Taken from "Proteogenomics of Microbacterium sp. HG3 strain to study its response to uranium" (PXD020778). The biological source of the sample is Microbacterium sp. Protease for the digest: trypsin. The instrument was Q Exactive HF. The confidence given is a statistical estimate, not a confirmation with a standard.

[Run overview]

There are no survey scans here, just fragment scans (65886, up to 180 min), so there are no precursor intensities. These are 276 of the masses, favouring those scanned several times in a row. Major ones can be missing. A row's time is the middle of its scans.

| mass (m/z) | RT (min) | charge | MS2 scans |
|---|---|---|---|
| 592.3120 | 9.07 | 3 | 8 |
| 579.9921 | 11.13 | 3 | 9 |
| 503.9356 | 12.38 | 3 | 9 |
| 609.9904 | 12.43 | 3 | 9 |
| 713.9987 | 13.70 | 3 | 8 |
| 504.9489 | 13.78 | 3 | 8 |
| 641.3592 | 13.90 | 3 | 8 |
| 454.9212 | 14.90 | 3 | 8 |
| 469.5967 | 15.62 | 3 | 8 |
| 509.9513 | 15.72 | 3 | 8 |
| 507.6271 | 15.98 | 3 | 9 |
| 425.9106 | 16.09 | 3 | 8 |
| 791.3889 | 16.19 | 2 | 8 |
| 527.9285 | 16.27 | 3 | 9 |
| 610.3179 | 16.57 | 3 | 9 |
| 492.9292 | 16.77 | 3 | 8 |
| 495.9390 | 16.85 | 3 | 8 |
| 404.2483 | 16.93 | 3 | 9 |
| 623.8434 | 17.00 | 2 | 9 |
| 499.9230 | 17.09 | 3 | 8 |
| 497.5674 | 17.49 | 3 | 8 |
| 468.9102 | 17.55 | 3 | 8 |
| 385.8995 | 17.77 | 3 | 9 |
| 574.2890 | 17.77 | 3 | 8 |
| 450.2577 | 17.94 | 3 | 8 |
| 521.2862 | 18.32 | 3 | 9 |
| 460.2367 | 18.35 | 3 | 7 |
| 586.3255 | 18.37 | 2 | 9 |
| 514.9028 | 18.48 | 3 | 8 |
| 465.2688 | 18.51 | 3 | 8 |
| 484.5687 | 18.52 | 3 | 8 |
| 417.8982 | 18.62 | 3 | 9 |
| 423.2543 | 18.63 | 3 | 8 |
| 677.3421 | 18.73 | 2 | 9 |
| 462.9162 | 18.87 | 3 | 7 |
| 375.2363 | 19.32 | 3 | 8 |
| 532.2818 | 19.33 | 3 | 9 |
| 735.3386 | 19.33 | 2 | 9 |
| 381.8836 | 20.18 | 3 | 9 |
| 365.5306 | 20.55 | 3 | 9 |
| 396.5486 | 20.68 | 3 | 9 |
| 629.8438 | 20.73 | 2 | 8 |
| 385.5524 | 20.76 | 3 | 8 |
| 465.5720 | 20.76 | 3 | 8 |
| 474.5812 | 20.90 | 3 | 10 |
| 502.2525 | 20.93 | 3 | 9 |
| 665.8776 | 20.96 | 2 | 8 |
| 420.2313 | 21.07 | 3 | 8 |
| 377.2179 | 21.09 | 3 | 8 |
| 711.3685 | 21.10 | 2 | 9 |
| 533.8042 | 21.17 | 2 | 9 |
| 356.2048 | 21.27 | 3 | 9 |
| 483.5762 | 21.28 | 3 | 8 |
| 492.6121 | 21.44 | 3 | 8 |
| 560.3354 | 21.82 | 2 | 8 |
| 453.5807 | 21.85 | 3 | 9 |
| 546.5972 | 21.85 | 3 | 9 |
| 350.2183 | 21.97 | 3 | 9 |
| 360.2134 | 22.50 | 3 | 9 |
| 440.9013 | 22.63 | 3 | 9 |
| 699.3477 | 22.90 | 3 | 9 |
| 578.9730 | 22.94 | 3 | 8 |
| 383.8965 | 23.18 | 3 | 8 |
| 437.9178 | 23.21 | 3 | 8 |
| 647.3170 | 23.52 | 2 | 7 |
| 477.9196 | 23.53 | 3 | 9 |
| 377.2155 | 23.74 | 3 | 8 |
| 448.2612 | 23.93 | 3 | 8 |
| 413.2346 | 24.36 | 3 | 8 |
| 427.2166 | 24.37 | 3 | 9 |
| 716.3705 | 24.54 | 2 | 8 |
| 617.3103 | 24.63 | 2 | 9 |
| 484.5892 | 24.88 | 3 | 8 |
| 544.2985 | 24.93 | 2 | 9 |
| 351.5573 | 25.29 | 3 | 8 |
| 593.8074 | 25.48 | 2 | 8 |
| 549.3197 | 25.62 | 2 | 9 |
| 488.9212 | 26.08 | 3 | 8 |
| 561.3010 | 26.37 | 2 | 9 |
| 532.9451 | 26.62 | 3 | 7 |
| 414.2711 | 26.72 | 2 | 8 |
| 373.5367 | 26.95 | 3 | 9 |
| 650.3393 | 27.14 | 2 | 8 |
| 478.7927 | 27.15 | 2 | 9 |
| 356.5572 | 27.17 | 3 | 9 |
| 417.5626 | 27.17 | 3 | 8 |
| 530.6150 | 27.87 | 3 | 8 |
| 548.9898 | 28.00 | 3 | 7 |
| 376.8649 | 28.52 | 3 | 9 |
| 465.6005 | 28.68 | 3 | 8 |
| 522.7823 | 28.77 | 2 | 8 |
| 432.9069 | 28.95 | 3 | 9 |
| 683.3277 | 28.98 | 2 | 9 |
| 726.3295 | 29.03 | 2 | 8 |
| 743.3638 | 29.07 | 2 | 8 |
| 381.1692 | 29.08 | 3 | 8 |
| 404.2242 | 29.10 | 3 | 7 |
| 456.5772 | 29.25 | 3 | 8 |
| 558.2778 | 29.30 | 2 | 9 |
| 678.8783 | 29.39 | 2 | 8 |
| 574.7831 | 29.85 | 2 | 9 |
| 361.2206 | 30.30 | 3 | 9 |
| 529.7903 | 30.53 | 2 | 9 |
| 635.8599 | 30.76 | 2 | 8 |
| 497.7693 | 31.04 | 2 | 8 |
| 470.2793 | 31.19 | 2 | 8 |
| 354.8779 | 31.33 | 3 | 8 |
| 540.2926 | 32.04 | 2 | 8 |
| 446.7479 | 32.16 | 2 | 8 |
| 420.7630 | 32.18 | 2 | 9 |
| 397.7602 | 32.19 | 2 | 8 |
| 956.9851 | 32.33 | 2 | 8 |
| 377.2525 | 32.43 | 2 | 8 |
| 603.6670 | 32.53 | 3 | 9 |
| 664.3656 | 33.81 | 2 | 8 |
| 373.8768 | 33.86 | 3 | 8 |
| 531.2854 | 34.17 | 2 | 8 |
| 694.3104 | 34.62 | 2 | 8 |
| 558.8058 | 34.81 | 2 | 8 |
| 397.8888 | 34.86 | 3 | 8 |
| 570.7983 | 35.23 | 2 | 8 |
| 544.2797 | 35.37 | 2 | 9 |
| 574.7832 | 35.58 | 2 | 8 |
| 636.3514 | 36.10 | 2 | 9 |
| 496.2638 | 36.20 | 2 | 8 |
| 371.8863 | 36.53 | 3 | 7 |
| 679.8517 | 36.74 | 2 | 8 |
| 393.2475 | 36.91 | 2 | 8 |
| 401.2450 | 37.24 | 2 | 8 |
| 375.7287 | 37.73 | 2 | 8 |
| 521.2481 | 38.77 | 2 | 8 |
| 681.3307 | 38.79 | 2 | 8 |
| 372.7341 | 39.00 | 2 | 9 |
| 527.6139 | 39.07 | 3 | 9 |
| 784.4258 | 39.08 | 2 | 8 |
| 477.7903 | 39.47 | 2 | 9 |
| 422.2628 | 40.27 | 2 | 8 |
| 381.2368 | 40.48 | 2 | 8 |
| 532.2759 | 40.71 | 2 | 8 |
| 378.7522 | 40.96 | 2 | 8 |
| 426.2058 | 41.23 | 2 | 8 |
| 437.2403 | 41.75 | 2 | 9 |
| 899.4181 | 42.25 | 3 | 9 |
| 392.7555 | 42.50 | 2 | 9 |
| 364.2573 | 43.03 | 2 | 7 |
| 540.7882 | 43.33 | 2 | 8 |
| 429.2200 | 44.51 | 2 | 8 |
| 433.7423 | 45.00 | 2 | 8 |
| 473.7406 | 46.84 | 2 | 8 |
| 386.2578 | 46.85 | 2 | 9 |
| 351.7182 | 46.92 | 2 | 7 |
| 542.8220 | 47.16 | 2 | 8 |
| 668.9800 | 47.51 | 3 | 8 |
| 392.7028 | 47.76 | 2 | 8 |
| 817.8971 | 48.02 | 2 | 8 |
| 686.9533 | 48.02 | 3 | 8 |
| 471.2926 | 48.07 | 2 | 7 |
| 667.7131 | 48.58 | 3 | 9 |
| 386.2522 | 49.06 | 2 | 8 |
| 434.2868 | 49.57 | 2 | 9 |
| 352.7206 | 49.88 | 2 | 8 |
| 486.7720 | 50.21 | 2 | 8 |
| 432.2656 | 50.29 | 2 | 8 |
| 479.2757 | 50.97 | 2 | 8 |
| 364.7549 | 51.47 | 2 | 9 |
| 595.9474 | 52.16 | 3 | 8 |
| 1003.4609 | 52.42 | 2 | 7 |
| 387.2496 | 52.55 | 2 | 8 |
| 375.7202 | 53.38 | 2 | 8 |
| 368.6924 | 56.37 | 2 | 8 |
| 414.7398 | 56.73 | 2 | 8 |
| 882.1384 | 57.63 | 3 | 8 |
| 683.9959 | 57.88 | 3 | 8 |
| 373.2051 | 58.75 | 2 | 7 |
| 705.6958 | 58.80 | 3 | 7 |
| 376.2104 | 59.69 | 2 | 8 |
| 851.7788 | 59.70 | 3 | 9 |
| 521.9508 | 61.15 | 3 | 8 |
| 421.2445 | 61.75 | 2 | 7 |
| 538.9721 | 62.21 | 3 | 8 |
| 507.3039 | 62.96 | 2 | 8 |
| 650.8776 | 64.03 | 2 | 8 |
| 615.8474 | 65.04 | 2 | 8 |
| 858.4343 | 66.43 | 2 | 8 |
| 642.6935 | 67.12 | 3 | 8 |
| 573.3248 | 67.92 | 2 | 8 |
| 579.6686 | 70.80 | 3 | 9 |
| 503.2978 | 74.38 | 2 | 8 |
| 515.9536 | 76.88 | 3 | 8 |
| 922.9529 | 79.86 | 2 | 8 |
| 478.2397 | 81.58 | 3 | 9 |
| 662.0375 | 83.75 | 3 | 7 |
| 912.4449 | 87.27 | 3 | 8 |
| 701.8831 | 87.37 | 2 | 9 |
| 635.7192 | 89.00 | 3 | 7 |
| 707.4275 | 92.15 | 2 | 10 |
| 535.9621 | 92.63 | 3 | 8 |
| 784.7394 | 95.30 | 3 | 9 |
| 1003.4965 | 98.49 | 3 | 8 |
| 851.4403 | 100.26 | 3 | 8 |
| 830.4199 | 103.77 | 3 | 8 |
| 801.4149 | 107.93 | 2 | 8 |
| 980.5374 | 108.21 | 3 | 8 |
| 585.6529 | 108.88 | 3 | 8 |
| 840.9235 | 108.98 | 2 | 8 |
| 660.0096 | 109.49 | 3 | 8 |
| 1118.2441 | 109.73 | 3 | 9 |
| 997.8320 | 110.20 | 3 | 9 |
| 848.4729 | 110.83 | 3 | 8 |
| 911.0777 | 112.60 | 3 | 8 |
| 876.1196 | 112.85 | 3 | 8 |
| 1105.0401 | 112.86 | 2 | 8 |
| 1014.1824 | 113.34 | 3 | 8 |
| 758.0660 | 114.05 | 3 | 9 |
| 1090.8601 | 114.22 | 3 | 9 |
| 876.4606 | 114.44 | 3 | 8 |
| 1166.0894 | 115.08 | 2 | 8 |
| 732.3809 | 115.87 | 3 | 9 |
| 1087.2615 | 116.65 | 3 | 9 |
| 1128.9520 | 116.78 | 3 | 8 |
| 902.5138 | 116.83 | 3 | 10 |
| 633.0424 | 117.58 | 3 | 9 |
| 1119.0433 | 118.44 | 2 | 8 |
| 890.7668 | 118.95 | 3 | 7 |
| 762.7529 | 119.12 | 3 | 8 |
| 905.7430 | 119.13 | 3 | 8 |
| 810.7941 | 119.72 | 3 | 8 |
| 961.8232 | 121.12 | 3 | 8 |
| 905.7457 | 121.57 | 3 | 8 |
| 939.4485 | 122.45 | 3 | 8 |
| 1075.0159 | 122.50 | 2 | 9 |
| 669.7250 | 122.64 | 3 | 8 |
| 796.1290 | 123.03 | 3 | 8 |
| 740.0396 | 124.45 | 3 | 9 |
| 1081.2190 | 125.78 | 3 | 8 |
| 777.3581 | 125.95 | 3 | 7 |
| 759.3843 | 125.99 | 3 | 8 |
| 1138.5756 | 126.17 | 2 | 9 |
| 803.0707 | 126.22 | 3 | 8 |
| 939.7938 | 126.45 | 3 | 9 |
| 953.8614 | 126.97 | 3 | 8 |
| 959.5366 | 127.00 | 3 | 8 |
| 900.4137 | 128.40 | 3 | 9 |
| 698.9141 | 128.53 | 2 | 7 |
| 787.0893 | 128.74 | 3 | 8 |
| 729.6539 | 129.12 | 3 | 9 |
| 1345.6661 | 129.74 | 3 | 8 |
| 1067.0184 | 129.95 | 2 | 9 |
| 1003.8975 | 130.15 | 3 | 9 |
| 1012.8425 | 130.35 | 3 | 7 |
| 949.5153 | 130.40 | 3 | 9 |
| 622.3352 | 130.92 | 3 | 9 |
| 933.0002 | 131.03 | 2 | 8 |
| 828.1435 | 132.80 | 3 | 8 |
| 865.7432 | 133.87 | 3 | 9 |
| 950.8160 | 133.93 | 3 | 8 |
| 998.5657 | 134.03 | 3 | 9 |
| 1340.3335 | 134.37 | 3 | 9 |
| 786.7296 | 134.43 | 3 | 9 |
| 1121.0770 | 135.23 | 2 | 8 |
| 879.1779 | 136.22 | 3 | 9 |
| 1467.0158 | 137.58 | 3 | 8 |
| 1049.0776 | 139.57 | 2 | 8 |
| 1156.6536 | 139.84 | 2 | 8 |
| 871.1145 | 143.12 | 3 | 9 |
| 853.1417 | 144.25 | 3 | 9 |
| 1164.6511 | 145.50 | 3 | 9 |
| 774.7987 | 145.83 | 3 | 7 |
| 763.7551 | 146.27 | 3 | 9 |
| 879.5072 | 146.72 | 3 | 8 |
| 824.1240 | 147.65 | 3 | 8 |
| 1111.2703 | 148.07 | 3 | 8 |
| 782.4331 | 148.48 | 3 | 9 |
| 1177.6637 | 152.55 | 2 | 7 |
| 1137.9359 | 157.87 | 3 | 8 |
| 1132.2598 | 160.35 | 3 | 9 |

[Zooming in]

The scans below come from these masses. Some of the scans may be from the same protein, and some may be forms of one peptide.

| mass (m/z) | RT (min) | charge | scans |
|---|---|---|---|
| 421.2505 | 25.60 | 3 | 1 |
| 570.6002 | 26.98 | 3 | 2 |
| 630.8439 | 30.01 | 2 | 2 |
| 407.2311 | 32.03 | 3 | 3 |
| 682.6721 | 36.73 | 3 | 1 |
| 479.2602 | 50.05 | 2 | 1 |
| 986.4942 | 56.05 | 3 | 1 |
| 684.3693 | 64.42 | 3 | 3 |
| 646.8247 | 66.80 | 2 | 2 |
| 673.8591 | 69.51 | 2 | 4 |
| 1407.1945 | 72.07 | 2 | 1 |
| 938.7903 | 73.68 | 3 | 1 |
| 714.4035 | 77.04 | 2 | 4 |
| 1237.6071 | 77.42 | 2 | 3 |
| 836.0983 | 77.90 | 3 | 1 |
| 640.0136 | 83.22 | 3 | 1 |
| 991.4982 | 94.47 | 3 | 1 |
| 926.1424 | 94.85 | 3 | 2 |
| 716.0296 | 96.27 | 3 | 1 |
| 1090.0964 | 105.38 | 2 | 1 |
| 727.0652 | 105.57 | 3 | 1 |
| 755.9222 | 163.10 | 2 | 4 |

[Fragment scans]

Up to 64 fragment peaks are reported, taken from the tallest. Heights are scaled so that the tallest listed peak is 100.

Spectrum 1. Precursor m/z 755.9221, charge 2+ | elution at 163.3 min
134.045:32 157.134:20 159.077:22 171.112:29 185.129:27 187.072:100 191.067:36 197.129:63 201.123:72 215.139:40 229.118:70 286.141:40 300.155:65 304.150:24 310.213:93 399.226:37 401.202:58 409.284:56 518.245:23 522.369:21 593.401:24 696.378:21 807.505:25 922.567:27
ID: DALTPVLVLAVDLGD (confidence 99%)
Source protein: SseB family protein (PWF71_04705, A0AAJ5VD23, Microbacterium maritypicum)
Fragment ions: 134.045 y1, 157.134 internal AL-CO, 159.077 a2, 171.112 internal AV, 185.129 internal AL, 187.072 b2, 191.067 y2, 197.129 internal PV, 201.123 internal DL-CO, 215.139 internal LT, 229.118 internal DL, 286.141 y3-H2O, 300.155 b3, 304.150 y3, 310.213 internal PVL, 399.226 internal LAVD, 401.202 b4, 409.284 internal PVLV, 518.245 y5, 522.369 internal PVLVL, 593.401 internal PVLVLA, 922.567 b9

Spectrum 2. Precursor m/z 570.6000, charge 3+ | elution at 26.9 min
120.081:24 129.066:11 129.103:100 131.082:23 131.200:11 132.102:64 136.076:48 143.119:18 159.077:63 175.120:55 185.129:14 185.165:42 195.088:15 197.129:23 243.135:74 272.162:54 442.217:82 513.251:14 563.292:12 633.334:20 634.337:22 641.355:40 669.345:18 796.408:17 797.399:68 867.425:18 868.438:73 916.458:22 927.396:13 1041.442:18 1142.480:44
ID: RGNNAGVNDEDHGIEL (confidence 90%)
Source protein: Uncharacterized protein (NMQ05_03540, A0ACD4B816, Microbacterium maritypicum)
Fragment ions: 132.102 y1, 243.135 y2-H2O, 442.217 b4, 513.251 b5, 669.345 b7, 927.396 y8, 1041.442 y9, 1142.480 b11

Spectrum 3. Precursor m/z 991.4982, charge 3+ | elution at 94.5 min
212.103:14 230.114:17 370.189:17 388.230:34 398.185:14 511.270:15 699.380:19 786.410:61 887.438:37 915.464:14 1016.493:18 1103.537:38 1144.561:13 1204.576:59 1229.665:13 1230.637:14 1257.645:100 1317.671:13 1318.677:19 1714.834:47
ID: TREPFAGQWALPGGWLTSTESPVDAAAR at M+1 (confidence 90%)
Fragment ions: 212.103 internal PGG, 388.230 y4, 398.185 internal PGGW, 511.270 internal PGGWL, 699.380 y7, 786.410 y8, 887.438 b8, 915.464 y9, 1016.493 y10, 1103.537 y11, 1144.561 b10, 1204.576 y12, 1257.645 b11, 1317.671 y13, 1318.677 y13 13C, 1714.834 y17

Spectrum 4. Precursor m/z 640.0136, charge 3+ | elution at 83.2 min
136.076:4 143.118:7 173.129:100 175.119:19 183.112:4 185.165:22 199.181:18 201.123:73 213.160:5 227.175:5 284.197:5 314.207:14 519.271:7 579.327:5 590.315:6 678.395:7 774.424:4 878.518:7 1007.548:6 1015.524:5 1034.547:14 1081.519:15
ID: SLLLDDARPYAIAAAAMR (confidence 90%)
Fragment ions: 136.076 Imm-Y, 173.129 a2, 175.119 y1, 183.112 b2-H2O, 199.181 internal LL-CO, 201.123 b2, 227.175 internal LL, 314.207 b3, 519.271 y5, 590.315 y6, 774.424 y8, 1034.547 y10

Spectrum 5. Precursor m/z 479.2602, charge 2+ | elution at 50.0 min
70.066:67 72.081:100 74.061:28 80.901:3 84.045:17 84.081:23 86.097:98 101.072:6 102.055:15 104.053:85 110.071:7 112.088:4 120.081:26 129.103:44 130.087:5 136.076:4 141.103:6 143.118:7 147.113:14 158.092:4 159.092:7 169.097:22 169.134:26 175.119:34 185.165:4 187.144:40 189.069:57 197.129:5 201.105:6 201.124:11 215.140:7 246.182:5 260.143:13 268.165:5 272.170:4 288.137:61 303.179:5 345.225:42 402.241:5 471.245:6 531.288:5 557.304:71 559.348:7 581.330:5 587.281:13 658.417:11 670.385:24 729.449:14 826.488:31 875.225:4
ID: MGVLPDGIR (confidence 90%)
Source protein: ABC transporter ATP-binding protein (PWF71_03725, A0AAJ5VCL7, Microbacterium maritypicum)
Fragment ions: 70.066 Imm-P, 72.081 Imm-V, 86.097 Imm-L/I, 104.053 Imm-M, 112.088 Imm-R-NH3, 158.092 y1-NH3, 175.119 y1, 189.069 b2, 260.143 a3, 288.137 b3, 345.225 y3, 557.304 y5, 670.385 y6

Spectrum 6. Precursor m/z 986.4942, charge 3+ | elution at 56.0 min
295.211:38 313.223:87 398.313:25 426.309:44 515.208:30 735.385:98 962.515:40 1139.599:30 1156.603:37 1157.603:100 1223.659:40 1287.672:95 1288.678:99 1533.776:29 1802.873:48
ID: KAIIEEYATHPGDTGSPEVQVAM[Oxidation]LTQR (confidence 60%)
Source protein: 30S ribosomal protein S15 (rpsO, A0ACD4B244, Microbacterium maritypicum), if the peptide is right
Fragment ions: 295.211 b3-H2O, 313.223 b3, 398.313 a4, 426.309 b4, 515.208 internal PGDTGS, 735.385 y6, 962.515 y8, 1156.603 b10, 1287.672 y11, 1288.678 y11 13C

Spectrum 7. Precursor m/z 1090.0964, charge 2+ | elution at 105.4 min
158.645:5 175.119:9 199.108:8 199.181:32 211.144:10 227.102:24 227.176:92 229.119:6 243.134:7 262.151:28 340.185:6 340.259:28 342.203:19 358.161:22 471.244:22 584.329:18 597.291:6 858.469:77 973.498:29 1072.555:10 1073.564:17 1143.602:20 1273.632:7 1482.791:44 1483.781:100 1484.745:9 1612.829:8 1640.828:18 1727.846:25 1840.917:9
ID: LLILDEPLEAVDPVSGETIR (confidence 90%)
Source protein: ABC transporter ATP-binding protein (PWF71_03725, A0AAJ5VCL7, Microbacterium maritypicum)
Fragment ions: 175.119 y1, 199.108 internal EP-CO, 199.181 a2, 211.144 internal PL, 227.102 internal EP, 227.176 b2, 229.119 internal LD, 243.134 internal LE, 340.185 internal EPL, 340.259 b3, 342.203 internal ILD, 358.161 internal LDE, 471.244 internal ILDE, 858.469 y8, 973.498 y9, 1072.555 y10, 1143.602 y11, 1482.791 y14

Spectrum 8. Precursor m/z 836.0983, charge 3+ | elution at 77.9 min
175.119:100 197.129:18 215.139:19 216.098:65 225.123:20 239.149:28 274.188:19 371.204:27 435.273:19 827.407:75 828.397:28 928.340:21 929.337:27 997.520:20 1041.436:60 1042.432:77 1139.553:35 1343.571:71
ID: VRDAAAGADVALTRPEWYELFR (confidence 90%)
Fragment ions: 175.119 y1, 197.129 internal LT-H2O, 215.139 internal LT, 239.149 b2-NH3, 371.204 b3, 435.273 y3, 827.407 b9, 997.520 b11, 1139.553 y8

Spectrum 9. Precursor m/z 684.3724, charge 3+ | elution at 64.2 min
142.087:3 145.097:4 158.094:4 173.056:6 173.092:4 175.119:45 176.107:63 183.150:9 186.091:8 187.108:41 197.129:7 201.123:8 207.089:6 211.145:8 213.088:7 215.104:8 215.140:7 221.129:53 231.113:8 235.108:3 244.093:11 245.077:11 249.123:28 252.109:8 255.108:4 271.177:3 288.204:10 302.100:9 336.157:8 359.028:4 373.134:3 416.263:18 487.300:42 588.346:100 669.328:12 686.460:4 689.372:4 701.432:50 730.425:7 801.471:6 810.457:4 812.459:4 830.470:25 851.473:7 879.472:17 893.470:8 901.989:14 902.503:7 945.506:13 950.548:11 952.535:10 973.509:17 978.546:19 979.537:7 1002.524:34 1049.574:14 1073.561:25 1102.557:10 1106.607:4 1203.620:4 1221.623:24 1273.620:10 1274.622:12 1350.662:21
ID: FTYTRPIVAGDELTAQLR (confidence 99%)
Source protein: UPF0336 protein PWF71_13570 (PWF71_13570, A0AAJ5SML1, Microbacterium maritypicum)
Fragment ions: 145.097 internal TA-CO, 158.094 y1-NH3, 173.056 internal GD, 173.092 internal TA, 175.119 y1, 183.150 internal PI-CO, 197.129 internal LT-H2O, 211.145 internal PI, 215.140 internal LT, 221.129 a2, 231.113 b2-H2O, 244.093 internal AGD, 245.077 internal DE, 249.123 b2, 271.177 y2-NH3, 288.204 y2, 302.100 internal GDE, 373.134 internal AGDE, 416.263 y3, 487.300 y4, 588.346 y5, 669.328 b5, 701.432 y6, 812.459 y7-H2O, 830.470 y7, 851.473 a7, 879.472 b7, 893.470 y16-NH3²⁺, 901.989 y16²⁺, 945.506 y8, 950.548 a8, 978.546 b8, 1002.524 y9, 1049.574 b9, 1073.561 y10, 1106.607 b10, 1203.620 b11-H2O, 1221.623 b11, 1350.662 b12

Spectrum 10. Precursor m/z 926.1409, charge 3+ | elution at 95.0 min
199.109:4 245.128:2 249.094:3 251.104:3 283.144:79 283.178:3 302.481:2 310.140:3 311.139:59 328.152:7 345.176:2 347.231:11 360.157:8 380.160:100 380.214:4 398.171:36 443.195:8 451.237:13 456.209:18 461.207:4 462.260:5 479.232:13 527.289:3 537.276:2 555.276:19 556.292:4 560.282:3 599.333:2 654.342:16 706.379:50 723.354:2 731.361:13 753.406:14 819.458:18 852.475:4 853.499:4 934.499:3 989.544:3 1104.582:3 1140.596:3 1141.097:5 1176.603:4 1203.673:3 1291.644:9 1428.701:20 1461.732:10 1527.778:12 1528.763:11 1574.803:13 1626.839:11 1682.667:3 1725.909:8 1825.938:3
ID: FYSVPTEQVVVVHDELDIPFDTVK (confidence 99%)
Fragment ions: 199.109 internal PT, 245.128 internal PF, 251.104 internal YS, 283.144 a2, 310.140 internal PTE-H2O, 311.139 b2, 328.152 internal PTE, 345.176 y6-NH3²⁺, 347.231 y3, 360.157 internal PFD, 380.160 b3-H2O, 398.171 b3, 456.209 internal PTEQ, 461.207 internal PFDT, 462.260 y4, 479.232 b4-H2O, 555.276 internal PTEQV, 654.342 internal PTEQVV, 706.379 y6, 819.458 y7, 934.499 y8, 1140.596 y20²⁺, 1141.097 y20²⁺ 13C, 1176.603 y10, 1291.644 y11, 1428.701 y12, 1527.778 y13, 1626.839 y14, 1725.909 y15

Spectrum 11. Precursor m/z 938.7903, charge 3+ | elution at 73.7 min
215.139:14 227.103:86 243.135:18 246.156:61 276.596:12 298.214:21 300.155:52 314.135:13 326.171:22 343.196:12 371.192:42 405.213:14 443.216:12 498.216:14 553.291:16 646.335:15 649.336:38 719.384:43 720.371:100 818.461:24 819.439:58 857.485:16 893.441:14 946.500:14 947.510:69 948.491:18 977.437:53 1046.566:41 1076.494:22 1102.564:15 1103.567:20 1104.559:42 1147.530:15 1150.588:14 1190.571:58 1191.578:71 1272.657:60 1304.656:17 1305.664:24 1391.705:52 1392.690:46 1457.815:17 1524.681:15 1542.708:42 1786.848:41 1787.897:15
ID: AIIEEYATHPGDTGSPEVQVAMLTQ[Deamidated]R (confidence 85%)
Source protein: 30S ribosomal protein S15 (rpsO, A0ACD4B244, Microbacterium maritypicum)
Fragment ions: 298.214 b3, 314.135 internal SPE, 326.171 internal PEV, 405.213 y3, 649.336 y5, 720.371 y6, 819.439 y7, 947.510 y8, 1046.566 y9, 1272.657 y11, 1524.681 b15-H2O, 1542.708 b15, 1786.848 y17

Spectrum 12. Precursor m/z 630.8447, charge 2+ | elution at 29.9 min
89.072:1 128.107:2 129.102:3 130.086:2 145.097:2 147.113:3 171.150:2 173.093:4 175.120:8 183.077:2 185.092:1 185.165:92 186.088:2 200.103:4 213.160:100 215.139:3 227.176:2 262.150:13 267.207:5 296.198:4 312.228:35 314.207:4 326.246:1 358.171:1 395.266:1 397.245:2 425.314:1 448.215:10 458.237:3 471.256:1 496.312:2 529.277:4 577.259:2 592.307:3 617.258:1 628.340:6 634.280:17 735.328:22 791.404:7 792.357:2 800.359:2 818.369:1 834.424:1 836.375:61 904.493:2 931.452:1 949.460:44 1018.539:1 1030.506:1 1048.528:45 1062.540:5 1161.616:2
ID: VIVITTGEGESR (confidence 75%) or VIVLTTGEGESR (confidence 25%)
Source protein: Glucose-6-phosphate dehydrogenase assembly protein OpcA (NMQ05_08020, A0ACD4BA87, Microbacterium maritypicum)
Fragment ions (best match): 175.120 y1, 185.165 a2, 213.160 b2, 215.139 internal IT, 262.150 y2, 296.198 internal VIT-H2O, 312.228 b3, 314.207 internal VIT, 326.246 internal IVI, 425.314 b4, 448.215 y4, 577.259 y5, 617.258 y6-NH3, 634.280 y6, 735.328 y7, 818.369 y8-H2O, 836.375 y8, 931.452 y9-H2O, 949.460 y9, 1048.528 y10, 1161.616 y11
Further peaks fit a co-eluting peptide: TAANLYVAPADR, charge 2, m/z 631.33; its peaks: 173.093 b2, 358.171 b4, 458.237 y4, 471.256 b5, 529.277 y5, 628.340 y6, 791.404 y7, 904.493 y8, 1018.539 y9

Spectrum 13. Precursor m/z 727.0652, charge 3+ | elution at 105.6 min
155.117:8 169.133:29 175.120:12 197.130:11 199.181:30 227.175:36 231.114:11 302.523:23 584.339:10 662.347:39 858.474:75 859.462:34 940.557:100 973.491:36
The same neutral mass as scan 7, in a different charge state and at about the same time. Recurring here: that scan's b2, y1, y8 and y9.
ID: LLILDEPLEAVDPVSGETIR (confidence 90%)
Source protein: ABC transporter ATP-binding protein (PWF71_03725, A0AAJ5VCL7, Microbacterium maritypicum)
Fragment ions: 169.133 internal PV-CO, 175.120 y1, 197.130 internal PV, 199.181 a2, 227.175 b2, 662.347 y6, 858.474 y8, 973.491 y9

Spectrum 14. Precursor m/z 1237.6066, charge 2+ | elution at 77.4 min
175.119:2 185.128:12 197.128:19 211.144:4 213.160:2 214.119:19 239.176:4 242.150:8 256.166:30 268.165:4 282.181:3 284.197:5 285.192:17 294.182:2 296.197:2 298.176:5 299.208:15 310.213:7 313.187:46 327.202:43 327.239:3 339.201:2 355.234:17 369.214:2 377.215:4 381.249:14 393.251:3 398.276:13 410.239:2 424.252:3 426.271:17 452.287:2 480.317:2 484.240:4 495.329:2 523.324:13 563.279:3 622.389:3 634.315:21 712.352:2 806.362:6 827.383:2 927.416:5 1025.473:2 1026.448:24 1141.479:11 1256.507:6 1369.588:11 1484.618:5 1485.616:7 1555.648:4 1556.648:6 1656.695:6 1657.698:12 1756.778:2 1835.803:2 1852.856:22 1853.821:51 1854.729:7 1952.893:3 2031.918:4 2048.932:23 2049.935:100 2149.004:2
ID: IAAAVPVPVTADLDDGYGDAGETTR (confidence 99%)
Fragment ions: 175.119 y1, 185.128 b2, 214.119 internal AAA, 242.150 internal AAV, 256.166 b3, 268.165 internal AVP, 294.182 internal PVP, 296.197 internal VPV, 298.176 internal PVT, 299.208 a4, 313.187 internal AAAV, 327.202 b4, 339.201 internal AAVP, 369.214 internal PVTA, 377.215 y3, 393.251 internal VPVP, 398.276 a5, 426.271 b5, 484.240 internal PVTAD, 495.329 a6, 523.324 b6, 563.279 y5, 622.389 b7, 634.315 y6, 806.362 y8, 1026.448 y10, 1141.479 y11, 1256.507 y12, 1369.588 y13, 1484.618 y14, 1485.616 y14 13C, 1555.648 y15, 1556.648 y15 13C, 1656.695 y16, 1657.698 y16 13C, 1835.803 y18-NH3, 2031.918 y20-NH3, 2048.932 y20

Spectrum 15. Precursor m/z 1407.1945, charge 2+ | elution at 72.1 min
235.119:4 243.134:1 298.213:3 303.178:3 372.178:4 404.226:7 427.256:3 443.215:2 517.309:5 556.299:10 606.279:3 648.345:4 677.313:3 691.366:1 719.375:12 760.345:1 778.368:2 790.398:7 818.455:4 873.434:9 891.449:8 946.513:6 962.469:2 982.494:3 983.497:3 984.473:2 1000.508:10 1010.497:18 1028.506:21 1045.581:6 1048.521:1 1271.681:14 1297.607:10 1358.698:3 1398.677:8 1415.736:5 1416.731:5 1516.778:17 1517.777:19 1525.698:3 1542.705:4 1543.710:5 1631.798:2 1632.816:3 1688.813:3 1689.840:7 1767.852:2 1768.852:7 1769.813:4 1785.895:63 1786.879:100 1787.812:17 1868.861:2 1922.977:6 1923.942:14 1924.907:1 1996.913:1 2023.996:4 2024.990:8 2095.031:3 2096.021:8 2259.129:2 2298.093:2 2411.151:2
Against scan 11, the neutral mass is about 0.97 Da lighter. The peaks in common include that scan's b3 and b15. Shifted by that mass: that scan's y7 to 818.455, y9 to 1045.581, y11 to 1271.681, y17 to 1785.895.
ID: AIIEEYATHPGDTGSPEVQVAMLTQR (confidence 99%)
Source protein: 30S ribosomal protein S15 (rpsO, A0ACD4B244, Microbacterium maritypicum)
Fragment ions: 235.119 internal HP, 243.134 internal IE, 298.213 b3, 303.178 y2, 372.178 internal IEE, 404.226 y3, 427.256 b4, 517.309 y4, 556.299 b5, 648.345 y5, 790.398 b7, 818.455 y7, 873.434 b8-H2O, 891.449 b8, 946.513 y8, 1000.508 a9, 1010.497 b9-H2O, 1028.506 b9, 1045.581 y9, 1271.681 y11, 1297.607 b12, 1358.698 y12, 1415.736 y13, 1416.731 y13 13C, 1516.778 y14, 1517.777 y14 13C, 1542.705 b15, 1543.710 b15 13C, 1631.798 y15, 1688.813 y16, 1767.852 y17-H2O, 1768.852 y17-NH3, 1785.895 y17, 2023.996 y19, 2024.990 y19 13C

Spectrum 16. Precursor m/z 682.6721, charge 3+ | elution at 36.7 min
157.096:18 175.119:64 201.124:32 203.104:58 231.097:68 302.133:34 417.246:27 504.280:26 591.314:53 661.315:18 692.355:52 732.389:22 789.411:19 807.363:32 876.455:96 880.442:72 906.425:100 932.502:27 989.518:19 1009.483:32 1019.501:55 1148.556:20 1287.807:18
ID: EPSERPEVIESTTSSLER (confidence 90%)
Fragment ions: 175.119 y1, 201.124 internal SL, 203.104 internal TT, 417.246 y3, 504.280 y4, 591.314 y5, 692.355 y6, 807.363 b7-H2O, 880.442 y8, 906.425 b8-H2O, 1009.483 y9, 1148.556 b10-H2O

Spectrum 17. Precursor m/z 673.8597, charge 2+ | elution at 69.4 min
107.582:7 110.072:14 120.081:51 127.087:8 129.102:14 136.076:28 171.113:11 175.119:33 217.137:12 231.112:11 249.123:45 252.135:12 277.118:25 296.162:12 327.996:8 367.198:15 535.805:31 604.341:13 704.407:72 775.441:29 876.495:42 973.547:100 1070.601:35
ID: EFPPTAPYLVGR (confidence 99%)
Source protein: UPF0336 protein PWF71_13570 (PWF71_13570, A0AAJ5SML1, Microbacterium maritypicum)
Fragment ions: 120.081 Imm-F, 136.076 Imm-Y, 175.119 y1, 249.123 a2, 277.118 b2, 296.162 internal PPT, 367.198 internal PPTA, 535.805 y10²⁺, 704.407 y6, 775.441 y7, 876.495 y8, 973.547 y9, 1070.601 y10

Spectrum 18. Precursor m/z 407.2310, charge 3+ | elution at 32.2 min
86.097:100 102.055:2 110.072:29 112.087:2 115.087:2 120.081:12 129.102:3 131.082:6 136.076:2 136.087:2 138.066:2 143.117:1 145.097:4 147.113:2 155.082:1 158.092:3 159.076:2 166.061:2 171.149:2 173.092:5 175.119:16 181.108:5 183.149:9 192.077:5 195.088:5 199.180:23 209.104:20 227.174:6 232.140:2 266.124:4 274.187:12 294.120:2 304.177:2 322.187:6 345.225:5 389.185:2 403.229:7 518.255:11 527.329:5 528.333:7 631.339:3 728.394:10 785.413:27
ID: LLAHGPLDEVR (confidence 99%)
Source protein: ABC transporter ATP-binding protein (PWF71_03725, A0AAJ5VCL7, Microbacterium maritypicum)
Fragment ions: 86.097 Imm-L/I, 102.055 Imm-E, 110.072 Imm-H, 112.087 Imm-R-NH3, 155.082 internal GP, 158.092 y1-NH3, 175.119 y1, 181.108 internal AH-CO, 195.088 internal HG, 199.180 a2, 209.104 internal AH, 227.174 b2, 266.124 internal AHG, 274.187 y2, 322.187 internal LAH, 403.229 y3, 518.255 y4, 631.339 y5, 728.394 y6, 785.413 y7

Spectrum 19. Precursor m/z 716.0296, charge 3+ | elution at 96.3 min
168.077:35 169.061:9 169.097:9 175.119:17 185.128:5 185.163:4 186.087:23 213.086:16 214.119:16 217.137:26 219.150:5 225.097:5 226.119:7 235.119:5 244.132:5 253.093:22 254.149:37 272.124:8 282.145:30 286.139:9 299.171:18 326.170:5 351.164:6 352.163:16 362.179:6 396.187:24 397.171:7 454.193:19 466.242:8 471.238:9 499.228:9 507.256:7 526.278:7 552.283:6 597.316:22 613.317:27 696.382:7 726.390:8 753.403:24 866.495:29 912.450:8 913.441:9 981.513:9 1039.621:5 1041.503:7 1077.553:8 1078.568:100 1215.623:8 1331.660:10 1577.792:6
ID: QGIDGVFVDHPDLGVAFFRG (confidence 99%)
Fragment ions: 168.077 b2-H2O, 169.061 b2-NH3, 186.087 b2, 213.086 internal PD, 225.097 internal DH-CO, 235.119 internal HP, 253.093 internal DH, 272.124 internal DGV, 282.145 b3-NH3, 286.139 internal GID, 299.171 b3, 326.170 internal PDL, 352.163 internal VDH, 362.179 y3-NH3, 396.187 b4-H2O, 397.171 b4-NH3, 454.193 b5-NH3, 499.228 internal FVDH, 526.278 y4, 552.283 b6-H2O, 597.316 y5, 696.382 y6, 753.403 y7, 866.495 y8, 913.441 b9-H2O, 981.513 y9, 1078.568 y10, 1215.623 y11

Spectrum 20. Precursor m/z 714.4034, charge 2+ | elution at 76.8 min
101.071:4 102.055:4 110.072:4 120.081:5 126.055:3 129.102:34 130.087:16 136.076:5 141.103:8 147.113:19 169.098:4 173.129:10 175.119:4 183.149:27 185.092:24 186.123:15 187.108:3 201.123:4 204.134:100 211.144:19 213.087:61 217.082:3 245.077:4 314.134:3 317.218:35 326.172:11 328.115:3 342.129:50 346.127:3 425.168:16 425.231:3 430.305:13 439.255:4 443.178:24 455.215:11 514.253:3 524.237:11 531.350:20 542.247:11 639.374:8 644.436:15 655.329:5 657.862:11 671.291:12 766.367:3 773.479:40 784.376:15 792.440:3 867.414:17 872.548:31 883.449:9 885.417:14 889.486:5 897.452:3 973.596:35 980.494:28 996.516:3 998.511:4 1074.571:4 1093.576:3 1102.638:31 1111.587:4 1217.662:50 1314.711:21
ID: IPDETVELTLIGK (confidence 99%)
Fragment ions: 102.055 Imm-E, 129.102 y1-H2O, 130.087 y1-NH3, 147.113 y1, 173.129 internal TV-CO, 183.149 a2, 185.092 internal PD-CO, 186.123 y2-H2O, 187.108 y2-NH3, 201.123 internal TV, 204.134 y2, 211.144 b2, 213.087 internal PD, 217.082 internal DE-CO, 245.077 internal DE, 317.218 y3, 326.172 b3, 328.115 internal DET-H2O, 342.129 internal PDE, 346.127 internal DET, 430.305 y4, 443.178 internal PDET, 455.215 b4, 531.350 y5, 542.247 internal PDETV, 644.436 y6, 655.329 b6, 657.862 y12²⁺, 671.291 internal PDETVE, 766.367 b7-H2O, 773.479 y7, 784.376 b7, 872.548 y8, 897.452 b8, 973.596 y9, 980.494 b9-H2O, 998.511 b9, 1093.576 b10-H2O, 1102.638 y10, 1111.587 b10, 1217.662 y11, 1314.711 y12

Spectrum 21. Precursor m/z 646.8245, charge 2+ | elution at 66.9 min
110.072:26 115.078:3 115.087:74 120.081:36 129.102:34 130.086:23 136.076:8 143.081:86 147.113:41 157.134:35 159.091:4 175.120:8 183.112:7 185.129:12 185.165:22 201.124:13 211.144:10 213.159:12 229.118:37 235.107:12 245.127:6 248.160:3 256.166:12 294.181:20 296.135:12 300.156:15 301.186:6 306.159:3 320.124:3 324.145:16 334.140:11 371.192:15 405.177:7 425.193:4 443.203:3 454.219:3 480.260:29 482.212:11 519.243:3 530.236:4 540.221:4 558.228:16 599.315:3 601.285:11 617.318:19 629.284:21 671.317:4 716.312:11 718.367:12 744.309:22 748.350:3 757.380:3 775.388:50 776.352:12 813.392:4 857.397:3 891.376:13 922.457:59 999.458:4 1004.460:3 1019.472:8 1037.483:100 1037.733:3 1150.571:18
ID: AAIDFGTHWFK (confidence 99%)
Fragment ions: 110.072 Imm-H, 115.087 a2, 120.081 Imm-F, 129.102 y1-H2O, 130.086 y1-NH3, 143.081 b2, 147.113 y1, 157.134 internal AI-CO, 159.091 Imm-W, 185.129 internal AI, 201.124 internal ID-CO, 229.118 internal ID, 256.166 b3, 294.181 y2, 296.135 internal GTH, 300.156 internal AID, 320.124 internal DFG, 324.145 internal HW, 371.192 b4, 425.193 internal THW, 443.203 internal FGTH, 480.260 y3, 482.212 internal GTHW, 519.243 y8²⁺, 617.318 y4, 718.367 y5, 757.380 y6-H2O, 775.388 y6, 813.392 b8, 922.457 y7, 1019.472 y8-H2O, 1037.483 y8, 1150.571 y9

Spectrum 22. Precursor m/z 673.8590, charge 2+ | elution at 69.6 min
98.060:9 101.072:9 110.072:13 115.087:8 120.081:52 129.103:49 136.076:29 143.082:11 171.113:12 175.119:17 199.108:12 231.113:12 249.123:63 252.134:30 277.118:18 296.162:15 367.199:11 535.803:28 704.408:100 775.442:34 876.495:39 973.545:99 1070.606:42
The same precursor as scan 17 and at about the same time. Recurring here: scan 17's b2, y1, y6, y7, y8, y9, y10 and y10²⁺.
ID: EFPPTAPYLVGR (confidence 99%)
Source protein: UPF0336 protein PWF71_13570 (PWF71_13570, A0AAJ5SML1, Microbacterium maritypicum)
Fragment ions: 120.081 Imm-F, 136.076 Imm-Y, 171.113 internal PT-CO, 175.119 y1, 199.108 internal PT, 249.123 a2, 277.118 b2, 296.162 internal PPT, 367.199 internal PPTA, 535.803 y10²⁺, 704.408 y6, 775.442 y7, 876.495 y8, 973.545 y9, 1070.606 y10

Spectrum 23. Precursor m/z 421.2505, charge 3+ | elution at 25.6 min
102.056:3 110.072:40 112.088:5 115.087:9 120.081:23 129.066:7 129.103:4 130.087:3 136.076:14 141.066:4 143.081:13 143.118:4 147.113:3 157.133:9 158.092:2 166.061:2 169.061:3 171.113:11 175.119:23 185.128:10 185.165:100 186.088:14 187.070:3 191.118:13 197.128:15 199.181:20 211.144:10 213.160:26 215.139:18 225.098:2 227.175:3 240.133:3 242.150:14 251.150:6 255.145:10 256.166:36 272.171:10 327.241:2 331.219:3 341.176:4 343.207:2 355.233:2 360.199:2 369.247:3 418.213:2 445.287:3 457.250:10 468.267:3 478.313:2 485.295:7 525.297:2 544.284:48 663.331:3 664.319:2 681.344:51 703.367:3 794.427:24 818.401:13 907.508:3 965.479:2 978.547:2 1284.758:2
ID: IVAALLHSNAPR (confidence 99%)
Fragment ions: 110.072 Imm-H, 112.088 Imm-R-NH3, 115.087 internal AA-CO, 143.081 internal AA, 143.118 internal VA-CO, 157.133 internal AL-CO, 158.092 y1-NH3, 171.113 internal VA, 175.119 y1, 185.128 internal AL, 185.165 a2, 186.088 internal NA, 199.181 internal LL-CO, 213.160 b2, 225.098 internal HS, 227.175 internal LL, 242.150 internal VAA, 251.150 internal LH, 255.145 y2-NH3, 256.166 internal AAL, 272.171 y2, 327.241 a4, 341.176 y6²⁺, 343.207 y3, 355.233 b4, 369.247 internal AALL, 457.250 y4, 525.297 y10²⁺, 544.284 y5, 663.331 y6-H2O, 664.319 y6-NH3, 681.344 y6, 794.427 y7, 907.508 y8, 978.547 y9

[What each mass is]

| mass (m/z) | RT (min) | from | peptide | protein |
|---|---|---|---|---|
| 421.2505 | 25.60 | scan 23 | IVAALLHSNAPR | - |
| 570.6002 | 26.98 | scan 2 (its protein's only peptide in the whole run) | RGNNAGVNDEDHGIEL | Uncharacterized protein (A0ACD4B816) (rests on one peptide) |
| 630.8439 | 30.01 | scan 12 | VIVITTGEGESR (I or L uncertain) | Glucose-6-phosphate dehydrogenase assembly protein OpcA (A0ACD4BA87) |
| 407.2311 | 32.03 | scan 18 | LLAHGPLDEVR | ABC transporter ATP-binding protein (A0AAJ5VCL7) |
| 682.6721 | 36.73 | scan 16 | EPSERPEVIESTTSSLER | - |
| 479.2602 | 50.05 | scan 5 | MGVLPDGIR | ABC transporter ATP-binding protein (A0AAJ5VCL7) |
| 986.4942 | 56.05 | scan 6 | KAIIEEYATHPGDTGSPEVQVAM[Oxidation]LTQR (uncertain) | rpsO, if the peptide is right |
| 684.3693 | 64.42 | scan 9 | FTYTRPIVAGDELTAQLR | UPF0336 protein PWF71_13570 (A0AAJ5SML1) |
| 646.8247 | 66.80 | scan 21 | AAIDFGTHWFK | - |
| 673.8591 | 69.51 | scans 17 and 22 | EFPPTAPYLVGR | UPF0336 protein PWF71_13570 (A0AAJ5SML1) |
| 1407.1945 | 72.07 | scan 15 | AIIEEYATHPGDTGSPEVQVAMLTQR | rpsO |
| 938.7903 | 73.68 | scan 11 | AIIEEYATHPGDTGSPEVQVAMLTQ[Deamidated]R | rpsO |
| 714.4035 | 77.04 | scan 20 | IPDETVELTLIGK | - |
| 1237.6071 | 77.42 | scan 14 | IAAAVPVPVTADLDDGYGDAGETTR | - |
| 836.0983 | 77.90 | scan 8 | VRDAAAGADVALTRPEWYELFR | - |
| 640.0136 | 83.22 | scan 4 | SLLLDDARPYAIAAAAMR | - |
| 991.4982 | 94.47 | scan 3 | TREPFAGQWALPGGWLTSTESPVDAAAR at M+1 | - |
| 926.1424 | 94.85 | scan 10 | FYSVPTEQVVVVHDELDIPFDTVK | - |
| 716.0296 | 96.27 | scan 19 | QGIDGVFVDHPDLGVAFFRG | - |
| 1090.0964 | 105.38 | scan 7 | LLILDEPLEAVDPVSGETIR | ABC transporter ATP-binding protein (A0AAJ5VCL7) |
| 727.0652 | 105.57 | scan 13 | LLILDEPLEAVDPVSGETIR | ABC transporter ATP-binding protein (A0AAJ5VCL7) |
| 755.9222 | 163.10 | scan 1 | DALTPVLVLAVDLGD | SseB family protein (A0AAJ5VD23) |

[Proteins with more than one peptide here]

- Scans 5, 7, 13 and 18: 3 peptides of ABC transporter ATP-binding protein (PWF71_03725, A0AAJ5VCL7, Microbacterium maritypicum). These scans cover residues 85-93, 162-181 and 219-229 of its 258 residues.
- Scans 9, 17 and 22: 2 peptides of UPF0336 protein PWF71_13570 (PWF71_13570, A0AAJ5SML1, Microbacterium maritypicum). These scans cover residues 11-22 and 91-108 of its 156 residues.